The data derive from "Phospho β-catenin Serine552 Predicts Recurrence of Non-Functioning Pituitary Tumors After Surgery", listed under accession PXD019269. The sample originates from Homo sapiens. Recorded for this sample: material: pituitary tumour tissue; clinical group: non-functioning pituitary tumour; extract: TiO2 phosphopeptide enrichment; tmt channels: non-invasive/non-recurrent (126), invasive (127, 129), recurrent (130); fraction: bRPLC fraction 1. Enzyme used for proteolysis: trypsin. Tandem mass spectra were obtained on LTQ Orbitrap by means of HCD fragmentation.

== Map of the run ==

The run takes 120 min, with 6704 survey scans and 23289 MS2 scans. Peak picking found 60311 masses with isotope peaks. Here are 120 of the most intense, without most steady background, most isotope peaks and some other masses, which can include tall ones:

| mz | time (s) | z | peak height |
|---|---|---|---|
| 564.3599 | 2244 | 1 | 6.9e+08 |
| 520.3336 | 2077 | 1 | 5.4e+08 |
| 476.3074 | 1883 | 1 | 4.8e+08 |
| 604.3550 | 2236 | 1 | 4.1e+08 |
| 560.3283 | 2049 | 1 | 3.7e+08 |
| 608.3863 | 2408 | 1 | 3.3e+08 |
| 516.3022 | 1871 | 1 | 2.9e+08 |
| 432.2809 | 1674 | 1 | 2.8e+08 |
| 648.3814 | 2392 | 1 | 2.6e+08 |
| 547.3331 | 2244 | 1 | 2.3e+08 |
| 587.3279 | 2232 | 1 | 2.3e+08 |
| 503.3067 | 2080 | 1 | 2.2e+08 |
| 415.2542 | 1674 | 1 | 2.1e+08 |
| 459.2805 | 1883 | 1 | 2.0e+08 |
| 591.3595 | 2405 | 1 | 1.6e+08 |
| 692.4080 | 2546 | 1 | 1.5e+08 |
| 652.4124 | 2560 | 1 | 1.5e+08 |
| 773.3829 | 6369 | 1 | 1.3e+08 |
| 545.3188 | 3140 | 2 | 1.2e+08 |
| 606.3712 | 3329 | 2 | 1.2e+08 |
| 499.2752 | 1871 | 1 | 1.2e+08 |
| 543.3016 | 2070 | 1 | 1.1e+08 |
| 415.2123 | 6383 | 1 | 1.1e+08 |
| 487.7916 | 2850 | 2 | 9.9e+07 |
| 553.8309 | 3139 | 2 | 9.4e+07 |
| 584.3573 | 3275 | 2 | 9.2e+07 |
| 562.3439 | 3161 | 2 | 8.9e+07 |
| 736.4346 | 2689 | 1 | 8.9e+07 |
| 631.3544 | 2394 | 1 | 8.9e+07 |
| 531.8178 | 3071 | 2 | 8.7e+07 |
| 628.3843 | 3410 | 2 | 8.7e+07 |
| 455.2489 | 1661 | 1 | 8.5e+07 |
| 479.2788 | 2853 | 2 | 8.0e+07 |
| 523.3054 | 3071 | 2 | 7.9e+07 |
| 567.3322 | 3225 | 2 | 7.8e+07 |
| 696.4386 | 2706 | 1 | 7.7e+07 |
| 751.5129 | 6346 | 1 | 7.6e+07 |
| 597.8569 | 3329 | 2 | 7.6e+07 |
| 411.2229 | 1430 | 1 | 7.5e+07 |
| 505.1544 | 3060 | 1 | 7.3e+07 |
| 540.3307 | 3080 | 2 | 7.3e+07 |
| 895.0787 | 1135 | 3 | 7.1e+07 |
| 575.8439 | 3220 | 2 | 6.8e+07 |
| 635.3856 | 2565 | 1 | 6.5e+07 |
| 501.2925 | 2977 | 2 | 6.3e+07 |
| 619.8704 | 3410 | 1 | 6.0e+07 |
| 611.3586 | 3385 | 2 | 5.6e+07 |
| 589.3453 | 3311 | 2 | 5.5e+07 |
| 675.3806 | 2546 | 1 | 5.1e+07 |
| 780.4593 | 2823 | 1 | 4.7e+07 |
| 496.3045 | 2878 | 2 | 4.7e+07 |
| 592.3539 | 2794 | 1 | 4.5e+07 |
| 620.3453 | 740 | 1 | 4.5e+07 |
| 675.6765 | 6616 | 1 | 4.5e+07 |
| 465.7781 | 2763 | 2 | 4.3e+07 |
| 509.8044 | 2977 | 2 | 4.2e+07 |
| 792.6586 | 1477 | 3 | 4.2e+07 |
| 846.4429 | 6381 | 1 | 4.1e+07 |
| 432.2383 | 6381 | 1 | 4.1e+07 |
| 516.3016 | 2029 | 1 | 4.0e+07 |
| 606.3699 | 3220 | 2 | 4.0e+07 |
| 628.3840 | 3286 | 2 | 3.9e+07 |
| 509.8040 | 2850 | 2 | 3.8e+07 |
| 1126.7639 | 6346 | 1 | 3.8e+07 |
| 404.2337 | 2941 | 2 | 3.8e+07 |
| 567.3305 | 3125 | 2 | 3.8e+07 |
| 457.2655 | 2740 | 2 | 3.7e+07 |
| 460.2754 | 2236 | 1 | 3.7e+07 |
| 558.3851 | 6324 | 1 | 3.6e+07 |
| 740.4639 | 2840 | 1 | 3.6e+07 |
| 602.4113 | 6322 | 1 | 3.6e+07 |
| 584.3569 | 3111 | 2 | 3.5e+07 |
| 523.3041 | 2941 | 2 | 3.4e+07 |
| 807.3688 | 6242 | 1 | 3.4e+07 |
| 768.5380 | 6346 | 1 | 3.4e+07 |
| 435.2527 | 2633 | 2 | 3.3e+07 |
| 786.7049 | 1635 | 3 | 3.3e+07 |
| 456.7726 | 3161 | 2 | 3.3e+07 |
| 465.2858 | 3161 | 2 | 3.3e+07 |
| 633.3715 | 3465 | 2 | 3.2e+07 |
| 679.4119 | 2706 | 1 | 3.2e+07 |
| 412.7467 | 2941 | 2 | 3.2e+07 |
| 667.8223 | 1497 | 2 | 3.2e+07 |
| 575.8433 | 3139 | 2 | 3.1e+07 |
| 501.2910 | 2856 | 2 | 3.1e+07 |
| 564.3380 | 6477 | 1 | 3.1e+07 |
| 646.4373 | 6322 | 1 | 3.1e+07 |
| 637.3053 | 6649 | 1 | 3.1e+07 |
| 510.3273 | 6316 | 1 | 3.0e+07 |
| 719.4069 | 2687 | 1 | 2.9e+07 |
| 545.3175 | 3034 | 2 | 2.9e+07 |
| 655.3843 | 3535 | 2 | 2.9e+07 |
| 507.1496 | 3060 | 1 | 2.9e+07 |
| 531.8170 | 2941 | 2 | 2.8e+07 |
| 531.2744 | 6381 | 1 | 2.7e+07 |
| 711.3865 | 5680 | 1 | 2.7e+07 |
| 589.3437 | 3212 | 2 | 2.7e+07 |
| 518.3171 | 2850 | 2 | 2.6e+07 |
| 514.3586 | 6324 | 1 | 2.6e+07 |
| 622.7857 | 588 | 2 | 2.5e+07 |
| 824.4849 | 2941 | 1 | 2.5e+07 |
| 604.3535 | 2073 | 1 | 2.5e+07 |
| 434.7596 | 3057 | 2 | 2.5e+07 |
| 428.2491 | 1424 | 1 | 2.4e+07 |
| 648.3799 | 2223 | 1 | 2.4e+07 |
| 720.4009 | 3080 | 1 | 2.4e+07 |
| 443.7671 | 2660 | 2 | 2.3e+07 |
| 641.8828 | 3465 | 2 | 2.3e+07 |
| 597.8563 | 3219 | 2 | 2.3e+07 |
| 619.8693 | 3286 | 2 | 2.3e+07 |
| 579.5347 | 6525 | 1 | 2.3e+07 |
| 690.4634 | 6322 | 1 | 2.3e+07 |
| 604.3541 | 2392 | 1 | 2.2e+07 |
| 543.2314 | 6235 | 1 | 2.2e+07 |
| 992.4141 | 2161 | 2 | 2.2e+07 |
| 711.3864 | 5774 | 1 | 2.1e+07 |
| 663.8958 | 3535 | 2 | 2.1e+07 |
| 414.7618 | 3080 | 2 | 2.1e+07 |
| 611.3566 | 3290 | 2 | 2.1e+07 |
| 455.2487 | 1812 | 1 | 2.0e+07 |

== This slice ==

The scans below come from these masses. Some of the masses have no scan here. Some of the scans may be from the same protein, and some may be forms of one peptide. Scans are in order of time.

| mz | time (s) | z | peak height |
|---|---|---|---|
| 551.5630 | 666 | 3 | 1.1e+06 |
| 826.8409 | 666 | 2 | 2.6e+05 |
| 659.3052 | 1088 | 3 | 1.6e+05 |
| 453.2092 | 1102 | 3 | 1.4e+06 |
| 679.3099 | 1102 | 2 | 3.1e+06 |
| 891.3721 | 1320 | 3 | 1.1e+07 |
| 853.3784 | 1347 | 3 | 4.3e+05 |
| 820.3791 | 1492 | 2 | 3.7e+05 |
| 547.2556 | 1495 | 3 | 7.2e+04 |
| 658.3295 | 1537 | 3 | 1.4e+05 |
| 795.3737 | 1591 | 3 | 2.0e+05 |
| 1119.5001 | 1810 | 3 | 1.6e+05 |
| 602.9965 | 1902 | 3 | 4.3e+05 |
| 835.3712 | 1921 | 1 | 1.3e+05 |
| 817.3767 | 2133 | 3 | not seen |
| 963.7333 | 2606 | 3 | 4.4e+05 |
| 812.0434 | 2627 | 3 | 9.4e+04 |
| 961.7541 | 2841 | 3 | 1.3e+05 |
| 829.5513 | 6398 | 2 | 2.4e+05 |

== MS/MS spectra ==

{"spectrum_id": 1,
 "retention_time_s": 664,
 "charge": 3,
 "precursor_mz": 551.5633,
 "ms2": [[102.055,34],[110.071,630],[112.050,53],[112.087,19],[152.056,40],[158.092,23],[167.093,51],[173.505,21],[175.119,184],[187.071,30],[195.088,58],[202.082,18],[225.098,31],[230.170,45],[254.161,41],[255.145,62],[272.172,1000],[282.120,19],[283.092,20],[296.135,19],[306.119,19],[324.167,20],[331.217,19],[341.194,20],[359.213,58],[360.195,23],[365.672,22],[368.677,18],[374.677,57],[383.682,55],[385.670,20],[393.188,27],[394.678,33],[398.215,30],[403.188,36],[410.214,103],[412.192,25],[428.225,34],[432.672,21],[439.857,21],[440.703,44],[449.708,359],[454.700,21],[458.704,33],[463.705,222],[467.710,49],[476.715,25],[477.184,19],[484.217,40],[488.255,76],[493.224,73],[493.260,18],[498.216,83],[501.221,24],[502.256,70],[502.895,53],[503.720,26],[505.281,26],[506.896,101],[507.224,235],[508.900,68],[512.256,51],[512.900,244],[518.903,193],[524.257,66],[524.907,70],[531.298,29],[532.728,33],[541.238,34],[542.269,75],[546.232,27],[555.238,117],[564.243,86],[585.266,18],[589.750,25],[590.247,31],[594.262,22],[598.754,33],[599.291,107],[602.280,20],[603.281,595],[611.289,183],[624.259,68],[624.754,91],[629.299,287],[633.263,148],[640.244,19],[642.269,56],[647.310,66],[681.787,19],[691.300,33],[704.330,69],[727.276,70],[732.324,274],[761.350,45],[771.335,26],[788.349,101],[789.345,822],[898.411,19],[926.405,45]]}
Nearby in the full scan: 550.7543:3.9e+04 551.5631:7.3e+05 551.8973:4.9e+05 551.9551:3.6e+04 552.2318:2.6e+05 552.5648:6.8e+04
Match: (tmt)-EEDEGHSNSS(ph)PR [0.98]
Fragment ions: 102.06 imm(E), 110.07 imm(H), 112.09 imm(R-NH3), 158.09 y1-NH3, 167.09 int GH-CO, 175.12 y1, 187.07 int EG, 195.09 int GH, 202.08 int SN, 225.10 int HS, 230.17 intact tag, 254.16 y2-H2O, 255.15 y2-NH3, 272.17 y2, 282.12 int GHS, 331.22 a1, 341.19 y3-H3PO4, 359.21 b1, 383.68 y7-H3PO4^2+, 412.19 y8-H3PO4^2+, 428.23 y4-H3PO4, 432.67 y7^2+, 454.70 b6-H2O^2+, 463.71 b6^2+, 476.72 y9-H3PO4^2+, 488.26 b2, 498.22 b7-H2O^2+, 507.22 b7^2+, 518.90 parent-H3PO4^3+, 542.27 y5-H3PO4, 555.24 b8-H2O^2+, 564.24 b8^2+, 585.27 b3-H2O, 598.75 b9-H2O^2+, 603.28 b3, 629.30 y6-H3PO4, 640.24 y5, 642.27 b10-H3PO4^2+, 704.33 a4, 727.28 y6, 732.32 b4, 761.35 a5, 771.34 b5-H2O, 789.35 b5, 898.41 a6, 926.41 b6

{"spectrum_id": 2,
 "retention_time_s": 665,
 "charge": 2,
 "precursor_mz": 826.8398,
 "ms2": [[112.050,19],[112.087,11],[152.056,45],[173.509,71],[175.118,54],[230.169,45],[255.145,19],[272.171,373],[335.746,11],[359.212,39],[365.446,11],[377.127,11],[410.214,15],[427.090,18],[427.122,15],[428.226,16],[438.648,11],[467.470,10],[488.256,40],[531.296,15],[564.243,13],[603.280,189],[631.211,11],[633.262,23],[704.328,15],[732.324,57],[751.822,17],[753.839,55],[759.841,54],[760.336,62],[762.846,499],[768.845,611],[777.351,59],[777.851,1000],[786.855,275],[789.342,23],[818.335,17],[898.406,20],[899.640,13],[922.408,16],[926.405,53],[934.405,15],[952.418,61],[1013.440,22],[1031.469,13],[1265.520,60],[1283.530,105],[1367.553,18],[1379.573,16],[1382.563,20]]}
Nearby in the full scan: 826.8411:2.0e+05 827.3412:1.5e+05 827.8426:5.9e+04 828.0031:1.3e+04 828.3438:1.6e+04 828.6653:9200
The same neutral mass as scan 1, at another charge and at about the same time. The peaks in common include scan 1's b2, b3, b4, b5, b6, b8^2+, y1 and y2.
Match: (tmt)-EEDEGHSNSS(ph)PR [0.95]
Fragment ions: 112.09 imm(R-NH3), 175.12 y1, 230.17 intact tag, 255.15 y2-NH3, 272.17 y2, 359.21 b1, 428.23 y4-H3PO4, 488.26 b2, 564.24 b8^2+, 603.28 b3, 704.33 a4, 732.32 b4, 777.85 parent-H3PO4^2+, 789.34 b5, 898.41 a6, 926.41 b6, 952.42 y9-H3PO4, 1013.44 b7, 1283.53 b10-H3PO4

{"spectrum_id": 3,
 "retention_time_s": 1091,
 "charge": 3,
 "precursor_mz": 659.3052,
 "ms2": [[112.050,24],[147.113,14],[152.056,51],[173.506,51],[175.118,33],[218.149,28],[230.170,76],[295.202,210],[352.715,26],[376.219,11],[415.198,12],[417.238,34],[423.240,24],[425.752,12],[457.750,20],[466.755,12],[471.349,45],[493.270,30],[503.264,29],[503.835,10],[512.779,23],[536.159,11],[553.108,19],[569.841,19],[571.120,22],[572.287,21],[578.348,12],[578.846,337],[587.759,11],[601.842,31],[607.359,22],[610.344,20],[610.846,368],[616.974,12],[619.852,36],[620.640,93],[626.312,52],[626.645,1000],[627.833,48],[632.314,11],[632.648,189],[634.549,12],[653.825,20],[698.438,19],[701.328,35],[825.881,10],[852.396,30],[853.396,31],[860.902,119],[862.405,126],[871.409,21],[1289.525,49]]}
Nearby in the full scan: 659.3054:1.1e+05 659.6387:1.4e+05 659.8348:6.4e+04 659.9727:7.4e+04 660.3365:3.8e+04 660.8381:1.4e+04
Match: (tmt)-GSES(ph)EQSEEDGK(tmt)R [0.95]
Fragment ions: 175.12 y1, 230.17 intact tag, 295.20 y3^2+, 352.72 y4^2+, 417.24 y5^2+, 503.26 b3, 572.29 b4-H3PO4, 626.65 parent-H3PO4^3+, 653.83 y9^2+, 701.33 b5-H3PO4, 1289.53 b10-H3PO4

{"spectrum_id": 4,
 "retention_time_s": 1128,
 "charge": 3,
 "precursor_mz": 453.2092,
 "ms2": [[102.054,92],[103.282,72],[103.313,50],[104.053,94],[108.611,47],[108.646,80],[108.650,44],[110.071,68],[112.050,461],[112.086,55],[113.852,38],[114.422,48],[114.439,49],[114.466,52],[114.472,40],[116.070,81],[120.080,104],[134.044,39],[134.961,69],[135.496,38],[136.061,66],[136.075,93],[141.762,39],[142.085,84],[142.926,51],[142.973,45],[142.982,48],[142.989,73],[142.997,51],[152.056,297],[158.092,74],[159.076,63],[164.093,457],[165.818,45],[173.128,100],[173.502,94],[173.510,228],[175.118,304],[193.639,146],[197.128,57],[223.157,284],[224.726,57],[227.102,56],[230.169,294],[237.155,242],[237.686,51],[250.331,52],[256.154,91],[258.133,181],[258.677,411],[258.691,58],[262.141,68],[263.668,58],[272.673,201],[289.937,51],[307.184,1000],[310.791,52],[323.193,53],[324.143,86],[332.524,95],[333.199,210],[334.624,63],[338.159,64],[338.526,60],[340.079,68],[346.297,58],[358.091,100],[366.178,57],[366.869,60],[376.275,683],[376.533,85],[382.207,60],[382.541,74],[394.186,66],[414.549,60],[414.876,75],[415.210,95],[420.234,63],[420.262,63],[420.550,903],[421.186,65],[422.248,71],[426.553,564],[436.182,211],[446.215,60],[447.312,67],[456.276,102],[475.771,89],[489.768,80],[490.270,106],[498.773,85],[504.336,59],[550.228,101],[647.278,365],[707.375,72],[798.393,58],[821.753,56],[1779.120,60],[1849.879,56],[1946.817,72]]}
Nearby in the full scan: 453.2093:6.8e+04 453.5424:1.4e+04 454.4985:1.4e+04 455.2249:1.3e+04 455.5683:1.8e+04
Match: (tmt)-RSAS(ph)PERMD [0.99]
Fragment ions: 102.05 imm(E), 104.05 imm(M), 112.09 imm(R-NH3), 134.04 y1, 193.64 b1^2+, 230.17 intact tag, 237.16 b2^2+, 263.67 b3-H2O^2+, 272.67 b3^2+, 307.18 b4-H3PO4^2+, 324.14 y5^2+, 420.23 b6-H3PO4^2+, 420.55 parent-H3PO4^3+, 421.19 y3, 456.28 b2-NH3, 550.23 y4, 647.28 y5

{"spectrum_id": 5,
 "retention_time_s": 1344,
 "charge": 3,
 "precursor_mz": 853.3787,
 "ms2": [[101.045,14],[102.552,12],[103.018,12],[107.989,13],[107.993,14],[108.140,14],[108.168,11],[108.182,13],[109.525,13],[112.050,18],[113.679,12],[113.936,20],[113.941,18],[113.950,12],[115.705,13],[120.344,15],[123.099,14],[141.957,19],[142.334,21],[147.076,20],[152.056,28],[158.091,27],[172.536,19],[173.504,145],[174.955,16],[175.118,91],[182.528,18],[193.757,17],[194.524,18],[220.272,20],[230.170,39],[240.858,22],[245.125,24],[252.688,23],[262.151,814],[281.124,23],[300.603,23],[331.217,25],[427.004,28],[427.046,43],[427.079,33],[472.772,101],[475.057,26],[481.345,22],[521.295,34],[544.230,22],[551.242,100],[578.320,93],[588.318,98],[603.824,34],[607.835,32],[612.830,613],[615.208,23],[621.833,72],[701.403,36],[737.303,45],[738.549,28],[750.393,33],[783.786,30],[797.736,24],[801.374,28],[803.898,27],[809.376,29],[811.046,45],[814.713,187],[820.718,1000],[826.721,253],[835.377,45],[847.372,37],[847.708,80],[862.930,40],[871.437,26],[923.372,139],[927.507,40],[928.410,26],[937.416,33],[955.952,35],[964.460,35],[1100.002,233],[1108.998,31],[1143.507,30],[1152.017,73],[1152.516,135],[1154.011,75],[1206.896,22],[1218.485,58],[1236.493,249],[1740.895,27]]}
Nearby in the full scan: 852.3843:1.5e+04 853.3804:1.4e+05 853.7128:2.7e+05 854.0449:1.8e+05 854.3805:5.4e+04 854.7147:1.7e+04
Match: (tmt)-TQEISRPNS(ph)PSEGEGESSDSR [0.99]
Fragment ions: 158.09 y1-NH3, 175.12 y1, 230.17 intact tag, 245.13 y2-NH3, 262.15 y2, 331.22 b1, 472.77 b6^2+, 521.30 b7^2+, 551.24 y5, 578.32 b8^2+, 588.32 b3, 612.83 b9-H3PO4^2+, 701.40 b4, 737.30 y7, 809.38 b12-H2O^2+, 820.72 parent-H3PO4^3+, 847.37 parent-H2O^3+, 847.71 parent-NH3^3+, 923.37 y9, 927.51 b6-NH3, 1100.00 b19-H3PO4^2+, 1218.49 y12-H2O, 1236.49 y12

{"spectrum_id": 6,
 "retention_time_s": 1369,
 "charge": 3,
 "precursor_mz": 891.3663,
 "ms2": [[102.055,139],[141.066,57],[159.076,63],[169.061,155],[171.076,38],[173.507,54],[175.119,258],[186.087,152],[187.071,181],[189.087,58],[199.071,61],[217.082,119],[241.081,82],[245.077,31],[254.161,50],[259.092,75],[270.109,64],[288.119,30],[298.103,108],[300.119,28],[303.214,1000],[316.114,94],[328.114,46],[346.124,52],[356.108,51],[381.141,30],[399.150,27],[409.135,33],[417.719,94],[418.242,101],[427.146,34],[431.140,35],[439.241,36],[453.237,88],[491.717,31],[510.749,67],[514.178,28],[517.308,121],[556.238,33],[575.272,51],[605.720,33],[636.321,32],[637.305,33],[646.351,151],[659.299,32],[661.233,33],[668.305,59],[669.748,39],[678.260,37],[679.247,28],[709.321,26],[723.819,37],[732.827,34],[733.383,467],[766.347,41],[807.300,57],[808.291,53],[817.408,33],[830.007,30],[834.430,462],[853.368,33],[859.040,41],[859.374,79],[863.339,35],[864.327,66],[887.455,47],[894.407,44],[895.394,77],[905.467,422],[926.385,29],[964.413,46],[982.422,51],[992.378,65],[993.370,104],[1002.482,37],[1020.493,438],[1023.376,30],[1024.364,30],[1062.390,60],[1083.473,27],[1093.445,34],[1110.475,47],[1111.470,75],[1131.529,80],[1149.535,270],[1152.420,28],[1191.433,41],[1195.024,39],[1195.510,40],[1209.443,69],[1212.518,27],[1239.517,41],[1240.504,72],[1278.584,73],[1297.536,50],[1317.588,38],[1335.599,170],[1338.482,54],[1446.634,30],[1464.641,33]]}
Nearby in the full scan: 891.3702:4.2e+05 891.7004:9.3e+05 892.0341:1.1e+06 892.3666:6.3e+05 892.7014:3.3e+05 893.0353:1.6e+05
Match: no peptide assigned

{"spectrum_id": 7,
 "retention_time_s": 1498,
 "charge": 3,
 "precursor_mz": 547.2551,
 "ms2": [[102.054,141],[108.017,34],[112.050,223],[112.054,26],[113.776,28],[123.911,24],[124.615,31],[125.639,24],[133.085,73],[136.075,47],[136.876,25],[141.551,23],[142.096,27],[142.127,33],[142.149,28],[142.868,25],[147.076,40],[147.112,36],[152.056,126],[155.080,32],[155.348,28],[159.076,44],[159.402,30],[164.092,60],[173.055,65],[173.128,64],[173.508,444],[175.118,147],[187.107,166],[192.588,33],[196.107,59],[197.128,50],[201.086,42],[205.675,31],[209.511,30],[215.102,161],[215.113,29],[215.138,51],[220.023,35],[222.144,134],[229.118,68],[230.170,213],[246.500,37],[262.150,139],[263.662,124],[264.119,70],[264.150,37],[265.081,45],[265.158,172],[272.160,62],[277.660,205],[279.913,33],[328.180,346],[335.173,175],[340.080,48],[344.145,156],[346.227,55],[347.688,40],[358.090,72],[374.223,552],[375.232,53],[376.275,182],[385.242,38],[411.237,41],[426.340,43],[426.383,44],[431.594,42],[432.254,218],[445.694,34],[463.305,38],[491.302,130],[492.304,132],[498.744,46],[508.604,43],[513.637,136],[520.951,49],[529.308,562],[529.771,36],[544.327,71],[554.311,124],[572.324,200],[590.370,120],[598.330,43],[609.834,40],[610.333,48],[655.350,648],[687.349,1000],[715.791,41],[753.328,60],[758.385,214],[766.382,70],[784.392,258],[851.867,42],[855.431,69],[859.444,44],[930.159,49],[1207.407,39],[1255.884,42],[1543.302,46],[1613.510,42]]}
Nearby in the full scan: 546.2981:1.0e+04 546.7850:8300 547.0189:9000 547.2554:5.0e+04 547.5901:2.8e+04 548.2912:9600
Match: (tmt)-GSPTDAEGS(ph)PGLSR [0.99]
Fragment ions: 102.05 imm(E), 155.08 int PG, 175.12 y1, 201.09 int AE, 230.17 intact tag, 262.15 y2, 265.16 y5^2+, 328.18 y7-H3PO4^2+, 346.23 a2, 374.22 b2, 375.23 y3, 432.25 y4, 529.31 y5, 544.33 a4, 554.31 b4-H2O, 572.32 b4, 598.33 y6-H3PO4, 655.35 y7-H3PO4, 687.35 b5, 753.33 y7, 758.39 b6, 784.39 y8-H3PO4, 855.43 y9-H3PO4

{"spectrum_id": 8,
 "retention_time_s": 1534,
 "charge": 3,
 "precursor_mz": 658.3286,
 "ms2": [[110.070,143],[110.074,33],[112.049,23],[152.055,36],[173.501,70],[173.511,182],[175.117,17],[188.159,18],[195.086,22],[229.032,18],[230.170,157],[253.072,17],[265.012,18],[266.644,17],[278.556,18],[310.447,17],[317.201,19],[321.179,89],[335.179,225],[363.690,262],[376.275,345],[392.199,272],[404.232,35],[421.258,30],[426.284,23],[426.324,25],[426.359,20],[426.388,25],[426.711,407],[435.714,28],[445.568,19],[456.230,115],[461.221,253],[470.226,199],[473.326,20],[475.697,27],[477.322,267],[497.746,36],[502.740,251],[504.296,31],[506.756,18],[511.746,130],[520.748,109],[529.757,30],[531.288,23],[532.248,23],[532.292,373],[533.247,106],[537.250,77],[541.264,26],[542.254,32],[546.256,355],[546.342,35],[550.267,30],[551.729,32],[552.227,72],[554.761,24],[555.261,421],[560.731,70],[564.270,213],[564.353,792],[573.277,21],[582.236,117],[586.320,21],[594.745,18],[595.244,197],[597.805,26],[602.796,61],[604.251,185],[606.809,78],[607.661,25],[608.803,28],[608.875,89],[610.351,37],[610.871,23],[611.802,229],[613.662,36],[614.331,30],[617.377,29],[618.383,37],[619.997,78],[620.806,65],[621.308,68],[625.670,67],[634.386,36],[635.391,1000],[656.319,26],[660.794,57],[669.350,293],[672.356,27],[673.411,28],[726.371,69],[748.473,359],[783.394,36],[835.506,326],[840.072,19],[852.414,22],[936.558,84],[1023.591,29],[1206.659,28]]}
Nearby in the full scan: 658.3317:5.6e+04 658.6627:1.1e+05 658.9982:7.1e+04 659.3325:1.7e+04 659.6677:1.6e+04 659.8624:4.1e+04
Match: (tmt)-SSQHGGS(ph)STSLASTK(tmt) [0.95]
Fragment ions: 110.07 imm(H), 195.09 int HG, 230.17 intact tag, 317.20 b1, 335.18 b4^2+, 363.69 b5^2+, 376.28 y1, 392.20 b6^2+, 404.23 b2, 426.71 b7-H3PO4^2+, 470.23 b8-H3PO4^2+, 475.70 b7^2+, 477.32 y2, 504.30 a3, 520.75 b9-H3PO4^2+, 532.29 b3, 546.34 y3-H2O, 560.73 b9-H2O^2+, 564.27 b10-H3PO4^2+, 564.35 y3, 604.25 b10-H2O^2+, 617.38 y4-H2O, 620.81 b11-H3PO4^2+, 621.31 b11-H3PO4^2+ 13C, 625.67 parent-H3PO4^3+, 635.39 y4, 660.79 b11-H2O^2+, 669.35 b4, 672.36 y12-H3PO4^2+, 726.37 b5, 748.47 y5, 783.39 b6, 835.51 y6, 852.41 b7-H3PO4, 936.56 y7, 1023.59 y8, 1206.66 y11-H3PO4

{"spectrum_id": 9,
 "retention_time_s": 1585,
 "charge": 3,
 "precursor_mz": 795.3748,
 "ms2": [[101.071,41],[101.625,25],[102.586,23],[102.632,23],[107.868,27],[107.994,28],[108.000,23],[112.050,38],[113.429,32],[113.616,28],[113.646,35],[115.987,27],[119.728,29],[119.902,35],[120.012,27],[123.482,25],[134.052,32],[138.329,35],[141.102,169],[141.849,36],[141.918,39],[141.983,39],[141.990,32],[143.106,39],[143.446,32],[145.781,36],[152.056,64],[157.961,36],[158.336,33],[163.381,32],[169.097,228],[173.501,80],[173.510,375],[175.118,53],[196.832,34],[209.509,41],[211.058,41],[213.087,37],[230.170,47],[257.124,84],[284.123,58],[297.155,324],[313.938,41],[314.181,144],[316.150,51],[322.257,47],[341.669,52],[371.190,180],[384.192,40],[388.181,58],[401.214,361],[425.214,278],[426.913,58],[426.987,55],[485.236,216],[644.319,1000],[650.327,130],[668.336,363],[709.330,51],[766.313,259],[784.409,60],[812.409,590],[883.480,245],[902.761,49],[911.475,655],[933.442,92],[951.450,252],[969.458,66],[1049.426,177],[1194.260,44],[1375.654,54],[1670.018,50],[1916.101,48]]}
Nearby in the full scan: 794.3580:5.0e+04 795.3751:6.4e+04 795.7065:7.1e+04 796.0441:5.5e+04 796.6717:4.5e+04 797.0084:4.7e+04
Match: (tmt)-GGQGDPAVPAQQPADPST(ph)PER [0.60]; alternatively (tmt)-GGQGDPAVPAQQPADPS(ph)TPER [0.25]
The fragments leave the site open.
Fragment ions (top candidate): 101.07 imm(Q), 141.10 int PA-CO, 169.10 int PA, 175.12 y1, 213.09 int DP, 230.17 intact tag, 257.12 int QQ, 284.12 int DPA, 297.16 int PAQ, 401.21 y3, 425.21 int PAQQ, 644.32 b5, 668.34 y6-H3PO4, 766.31 y6, 784.41 a7, 812.41 b7, 883.48 a8, 911.48 b8, 951.45 y9-H3PO4, 1049.43 y9, 1375.65 y13-H3PO4

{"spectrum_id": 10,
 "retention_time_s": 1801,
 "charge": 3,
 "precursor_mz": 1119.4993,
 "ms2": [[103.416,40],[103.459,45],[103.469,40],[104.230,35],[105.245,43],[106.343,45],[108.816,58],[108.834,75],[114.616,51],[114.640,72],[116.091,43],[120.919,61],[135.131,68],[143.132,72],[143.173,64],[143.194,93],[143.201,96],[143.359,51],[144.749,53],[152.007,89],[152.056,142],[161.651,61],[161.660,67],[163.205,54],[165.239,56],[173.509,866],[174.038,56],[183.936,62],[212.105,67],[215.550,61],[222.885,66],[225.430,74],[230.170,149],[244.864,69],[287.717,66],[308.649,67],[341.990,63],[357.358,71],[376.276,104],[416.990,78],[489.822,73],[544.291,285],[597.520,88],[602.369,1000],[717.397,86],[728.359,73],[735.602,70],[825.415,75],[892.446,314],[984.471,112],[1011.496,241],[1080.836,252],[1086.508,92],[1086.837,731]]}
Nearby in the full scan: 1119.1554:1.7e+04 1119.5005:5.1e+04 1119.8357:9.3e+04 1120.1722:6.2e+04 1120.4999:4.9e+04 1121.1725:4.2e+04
Match: (tmt)-EGQPSPADEK(tmt)GNDSDGEGES(ph)DDPEK(tmt) [0.55]; alternatively (tmt)-EGQPSPADEK(tmt)GNDS(ph)DGEGESDDPEK(tmt) [0.30]
The fragments leave the site open.
Fragment ions (top candidate): 230.17 intact tag, 376.28 y1, 544.29 b3, 602.37 y3, 717.40 y4, 892.45 b13^2+, 984.47 b15-H2O^2+, 1011.50 b8, 1086.51 b17^2+, 1086.84 parent-H3PO4^3+

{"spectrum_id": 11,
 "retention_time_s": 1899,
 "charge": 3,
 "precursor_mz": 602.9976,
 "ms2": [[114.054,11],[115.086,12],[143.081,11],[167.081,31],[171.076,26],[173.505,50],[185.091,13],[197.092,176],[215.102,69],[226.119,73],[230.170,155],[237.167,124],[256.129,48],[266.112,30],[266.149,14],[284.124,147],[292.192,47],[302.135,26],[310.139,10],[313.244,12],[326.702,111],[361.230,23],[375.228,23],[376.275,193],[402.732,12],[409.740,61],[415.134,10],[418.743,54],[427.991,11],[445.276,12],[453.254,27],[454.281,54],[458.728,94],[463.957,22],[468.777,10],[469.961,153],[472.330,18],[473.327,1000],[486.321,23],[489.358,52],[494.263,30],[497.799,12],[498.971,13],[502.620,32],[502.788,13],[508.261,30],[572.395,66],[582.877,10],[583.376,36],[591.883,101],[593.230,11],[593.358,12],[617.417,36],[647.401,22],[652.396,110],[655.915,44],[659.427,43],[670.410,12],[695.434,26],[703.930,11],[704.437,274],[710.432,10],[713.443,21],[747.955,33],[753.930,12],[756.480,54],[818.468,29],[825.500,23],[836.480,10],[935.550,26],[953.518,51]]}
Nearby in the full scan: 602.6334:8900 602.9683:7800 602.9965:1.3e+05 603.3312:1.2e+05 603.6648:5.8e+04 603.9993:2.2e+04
Match: (ac)-ATSPQK(tmt)S(ph)PSVPK(tmt) [0.99]
Fragment ions: 114.05 b1, 167.08 int SP-H2O, 185.09 int SP, 197.09 b2-H2O, 215.10 b2, 226.12 int PQ, 230.17 intact tag, 237.17 y2^2+, 284.12 b3-H2O, 302.14 b3, 376.28 y1, 473.33 y2, 486.32 int QK(tmt), 502.62 y9^3+, 572.40 y3, 583.38 int PQK(tmt), 591.88 y7-H3PO4^2+, 655.92 y8-H3PO4^2+, 659.43 y4, 670.41 int SPQK(tmt), 704.44 y9-H3PO4^2+, 747.96 y10-H3PO4^2+, 756.48 y5, 825.50 y6-H3PO4, 953.52 b7-H3PO4

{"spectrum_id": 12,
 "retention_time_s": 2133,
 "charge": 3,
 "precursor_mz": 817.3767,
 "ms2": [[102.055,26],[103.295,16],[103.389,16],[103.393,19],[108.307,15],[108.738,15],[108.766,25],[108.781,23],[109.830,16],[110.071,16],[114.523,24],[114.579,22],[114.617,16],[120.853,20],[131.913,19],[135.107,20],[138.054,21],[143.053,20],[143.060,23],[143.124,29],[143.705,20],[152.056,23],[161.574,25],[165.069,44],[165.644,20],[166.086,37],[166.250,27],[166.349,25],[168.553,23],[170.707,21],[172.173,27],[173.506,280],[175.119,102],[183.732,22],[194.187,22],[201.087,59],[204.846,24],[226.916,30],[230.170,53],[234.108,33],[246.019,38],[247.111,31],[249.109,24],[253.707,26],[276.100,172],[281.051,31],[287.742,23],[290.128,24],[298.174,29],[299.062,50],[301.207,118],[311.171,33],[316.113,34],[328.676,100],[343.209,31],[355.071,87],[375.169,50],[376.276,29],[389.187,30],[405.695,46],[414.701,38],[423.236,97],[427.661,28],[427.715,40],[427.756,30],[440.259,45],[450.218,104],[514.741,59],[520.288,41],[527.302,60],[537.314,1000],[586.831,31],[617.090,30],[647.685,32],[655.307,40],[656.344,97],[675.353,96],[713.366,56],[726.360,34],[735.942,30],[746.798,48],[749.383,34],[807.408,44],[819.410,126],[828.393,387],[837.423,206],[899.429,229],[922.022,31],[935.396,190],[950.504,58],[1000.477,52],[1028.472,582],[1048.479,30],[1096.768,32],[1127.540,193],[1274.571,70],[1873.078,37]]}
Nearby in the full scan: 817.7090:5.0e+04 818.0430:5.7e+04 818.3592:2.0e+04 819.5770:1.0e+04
Match: (tmt)-APEEGDAEVM(ox)QLGSSS(ph)PPPAR [0.65]; alternatively (tmt)-APEEGDAEVM(ox)QLGSS(ph)SPPPAR [0.20]; alternatively (tmt)-APEEGDAEVM(ox)QLGS(ph)SSPPPAR [0.15]
The fragments leave the site open.
Fragment ions (top candidate): 102.06 imm(E), 175.12 y1, 201.09 int AE, 230.17 intact tag, 247.11 int VM(ox), 276.10 int M(ox)Q, 301.21 b1, 316.11 int EEG, 343.21 y3, 375.17 int VM(ox)Q, 389.19 int M(ox)QL, 423.24 y4-NH3, 440.26 y4, 520.29 y5-NH3, 527.30 b3, 537.31 y5, 656.34 b4, 713.37 b5, 828.39 b6, 837.42 y9-H3PO4, 899.43 b7, 935.40 y9, 950.50 y10-H3PO4, 1000.48 a8, 1028.47 b8, 1048.48 y10, 1127.54 b9, 1274.57 b10

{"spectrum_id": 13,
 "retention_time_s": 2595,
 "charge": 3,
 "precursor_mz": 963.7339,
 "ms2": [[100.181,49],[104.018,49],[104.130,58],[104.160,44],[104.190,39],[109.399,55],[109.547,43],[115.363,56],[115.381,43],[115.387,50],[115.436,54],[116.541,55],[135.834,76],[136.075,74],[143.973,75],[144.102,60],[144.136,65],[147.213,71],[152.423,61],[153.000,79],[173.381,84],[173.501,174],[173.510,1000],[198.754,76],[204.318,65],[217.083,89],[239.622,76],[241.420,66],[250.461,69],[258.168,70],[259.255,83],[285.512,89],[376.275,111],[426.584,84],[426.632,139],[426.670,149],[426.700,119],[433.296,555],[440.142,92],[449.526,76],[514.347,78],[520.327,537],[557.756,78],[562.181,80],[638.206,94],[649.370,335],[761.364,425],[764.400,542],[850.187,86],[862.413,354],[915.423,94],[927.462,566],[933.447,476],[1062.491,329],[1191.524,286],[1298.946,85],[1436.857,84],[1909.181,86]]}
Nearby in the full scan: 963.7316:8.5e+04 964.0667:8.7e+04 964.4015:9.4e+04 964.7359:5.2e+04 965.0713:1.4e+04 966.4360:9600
Match: (tmt)-ETWDTAEEDS(ph)GTDSEYDESGK(tmt) [0.45]; alternatively (tmt)-ETWDTAEEDSGTDS(ph)EYDESGK(tmt) [0.35]; alternatively (tmt)-ETWDTAEEDSGT(ph)DSEYDESGK(tmt) [0.20]
The fragments leave the site open.
Fragment ions (top candidate): 136.08 imm(Y), 217.08 int DT, 376.28 y1, 433.30 y2, 520.33 y3, 649.37 y4, 761.36 b4, 764.40 y5, 862.41 b5, 927.46 y6, 933.45 b6, 1062.49 b7, 1191.52 b8

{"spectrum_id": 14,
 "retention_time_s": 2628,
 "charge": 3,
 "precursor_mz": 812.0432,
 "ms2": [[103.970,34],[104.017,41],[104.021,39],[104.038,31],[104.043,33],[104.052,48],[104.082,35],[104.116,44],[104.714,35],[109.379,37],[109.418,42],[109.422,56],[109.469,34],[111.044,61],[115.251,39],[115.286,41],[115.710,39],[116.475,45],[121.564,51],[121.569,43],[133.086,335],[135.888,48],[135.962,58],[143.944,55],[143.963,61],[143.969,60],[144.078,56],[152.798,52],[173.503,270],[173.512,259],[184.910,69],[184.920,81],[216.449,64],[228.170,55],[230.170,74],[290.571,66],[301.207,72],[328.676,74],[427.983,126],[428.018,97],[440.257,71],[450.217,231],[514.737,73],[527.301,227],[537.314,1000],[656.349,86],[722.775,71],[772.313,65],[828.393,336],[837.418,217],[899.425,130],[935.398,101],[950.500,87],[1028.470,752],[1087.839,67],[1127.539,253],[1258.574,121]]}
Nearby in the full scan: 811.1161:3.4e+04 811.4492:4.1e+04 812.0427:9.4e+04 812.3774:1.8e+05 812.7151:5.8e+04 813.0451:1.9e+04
Match: (tmt)-APEEGDAEVMQLGSSS(ph)PPPAR [0.75]; alternatively (tmt)-APEEGDAEVMQLGSS(ph)SPPPAR [0.15]; alternatively (tmt)-APEEGDAEVMQLGS(ph)SSPPPAR [0.10]
The fragments leave the site open.
Fragment ions (top candidate): 104.05 imm(M), 230.17 intact tag, 301.21 b1, 440.26 y4, 527.30 b3, 537.31 y5, 656.35 b4, 828.39 b6, 837.42 y9-H3PO4, 899.43 b7, 935.40 y9, 950.50 y10-H3PO4, 1028.47 b8, 1127.54 b9, 1258.57 b10

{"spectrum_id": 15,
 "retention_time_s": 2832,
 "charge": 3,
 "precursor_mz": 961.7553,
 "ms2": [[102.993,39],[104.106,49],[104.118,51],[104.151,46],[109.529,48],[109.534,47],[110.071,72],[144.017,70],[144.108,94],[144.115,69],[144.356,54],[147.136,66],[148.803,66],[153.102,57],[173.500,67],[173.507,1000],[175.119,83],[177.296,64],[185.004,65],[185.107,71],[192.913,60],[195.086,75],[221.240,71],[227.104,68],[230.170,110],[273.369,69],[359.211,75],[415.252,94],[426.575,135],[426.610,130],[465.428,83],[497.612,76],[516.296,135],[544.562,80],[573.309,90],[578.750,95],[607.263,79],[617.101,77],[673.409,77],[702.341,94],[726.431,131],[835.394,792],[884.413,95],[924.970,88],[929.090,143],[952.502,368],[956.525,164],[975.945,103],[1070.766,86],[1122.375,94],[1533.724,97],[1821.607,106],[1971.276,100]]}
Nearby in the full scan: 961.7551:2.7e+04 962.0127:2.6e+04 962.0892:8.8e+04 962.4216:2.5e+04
Match: (tmt)-GQTPLTEGSEDLDGHS(ph)DPEESFAR [0.85]
Fragment ions: 110.07 imm(H), 175.12 y1, 230.17 intact tag, 415.25 b2, 516.30 b3, 578.75 y10-H3PO4^2+, 607.26 y11-H3PO4^2+, 726.43 b5, 835.39 y7, 929.09 parent-H3PO4^3+, 956.53 b7, 975.95 b17-H3PO4^2+

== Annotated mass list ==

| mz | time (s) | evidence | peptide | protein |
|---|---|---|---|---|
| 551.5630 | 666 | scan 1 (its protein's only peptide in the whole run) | (tmt)-EEDEGHSNSS(ph)PR | HNRNPD (rests on one peptide) |
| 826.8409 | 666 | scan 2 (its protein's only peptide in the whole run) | (tmt)-EEDEGHSNSS(ph)PR | HNRNPD (rests on one peptide) |
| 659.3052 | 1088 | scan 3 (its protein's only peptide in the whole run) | (tmt)-GSES(ph)EQSEEDGK(tmt)R | AP3B2 (rests on one peptide) |
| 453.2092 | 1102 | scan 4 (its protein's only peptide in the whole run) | (tmt)-RSAS(ph)PERMD | SRSF7 (rests on one peptide) |
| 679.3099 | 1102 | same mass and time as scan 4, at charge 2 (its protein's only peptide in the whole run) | (tmt)-RSAS(ph)PERMD | SRSF7 (rests on one peptide) |
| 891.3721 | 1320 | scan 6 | unknown | - |
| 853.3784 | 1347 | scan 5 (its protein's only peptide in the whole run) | (tmt)-TQEISRPNS(ph)PSEGEGESSDSR | RERE (rests on one peptide) |
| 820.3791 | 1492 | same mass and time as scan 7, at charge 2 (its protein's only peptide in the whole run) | (tmt)-GSPTDAEGS(ph)PGLSR | ARHGEF40 (rests on one peptide) |
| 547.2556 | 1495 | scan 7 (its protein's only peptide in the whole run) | (tmt)-GSPTDAEGS(ph)PGLSR | ARHGEF40 (rests on one peptide) |
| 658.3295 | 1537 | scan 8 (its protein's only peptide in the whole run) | (tmt)-SSQHGGS(ph)STSLASTK(tmt) | DCLK1 (rests on one peptide) |
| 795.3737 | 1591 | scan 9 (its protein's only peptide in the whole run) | (tmt)-GGQGDPAVPAQQPADPST(ph)PER (site uncertain) | ZNF185 (rests on one peptide) |
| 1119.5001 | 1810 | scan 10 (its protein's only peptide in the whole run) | (tmt)-EGQPSPADEK(tmt)GNDSDGEGES(ph)DDPEK(tmt) (site uncertain) | VPS4B (rests on one peptide) |
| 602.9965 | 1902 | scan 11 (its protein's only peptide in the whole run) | (ac)-ATSPQK(tmt)S(ph)PSVPK(tmt) | PARVA (rests on one peptide) |
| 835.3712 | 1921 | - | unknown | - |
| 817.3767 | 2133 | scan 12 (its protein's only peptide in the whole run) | (tmt)-APEEGDAEVM(ox)QLGSSS(ph)PPPAR (site uncertain) | PWWP2B (rests on one peptide) |
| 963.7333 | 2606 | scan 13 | (tmt)-ETWDTAEEDS(ph)GTDSEYDESGK(tmt) (site uncertain) | USP47 |
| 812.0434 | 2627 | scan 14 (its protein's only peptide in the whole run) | (tmt)-APEEGDAEVMQLGSSS(ph)PPPAR (site uncertain) | PWWP2B (rests on one peptide) |
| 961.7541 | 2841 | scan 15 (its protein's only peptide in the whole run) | (tmt)-GQTPLTEGSEDLDGHS(ph)DPEESFAR | RETREG3 (rests on one peptide) |
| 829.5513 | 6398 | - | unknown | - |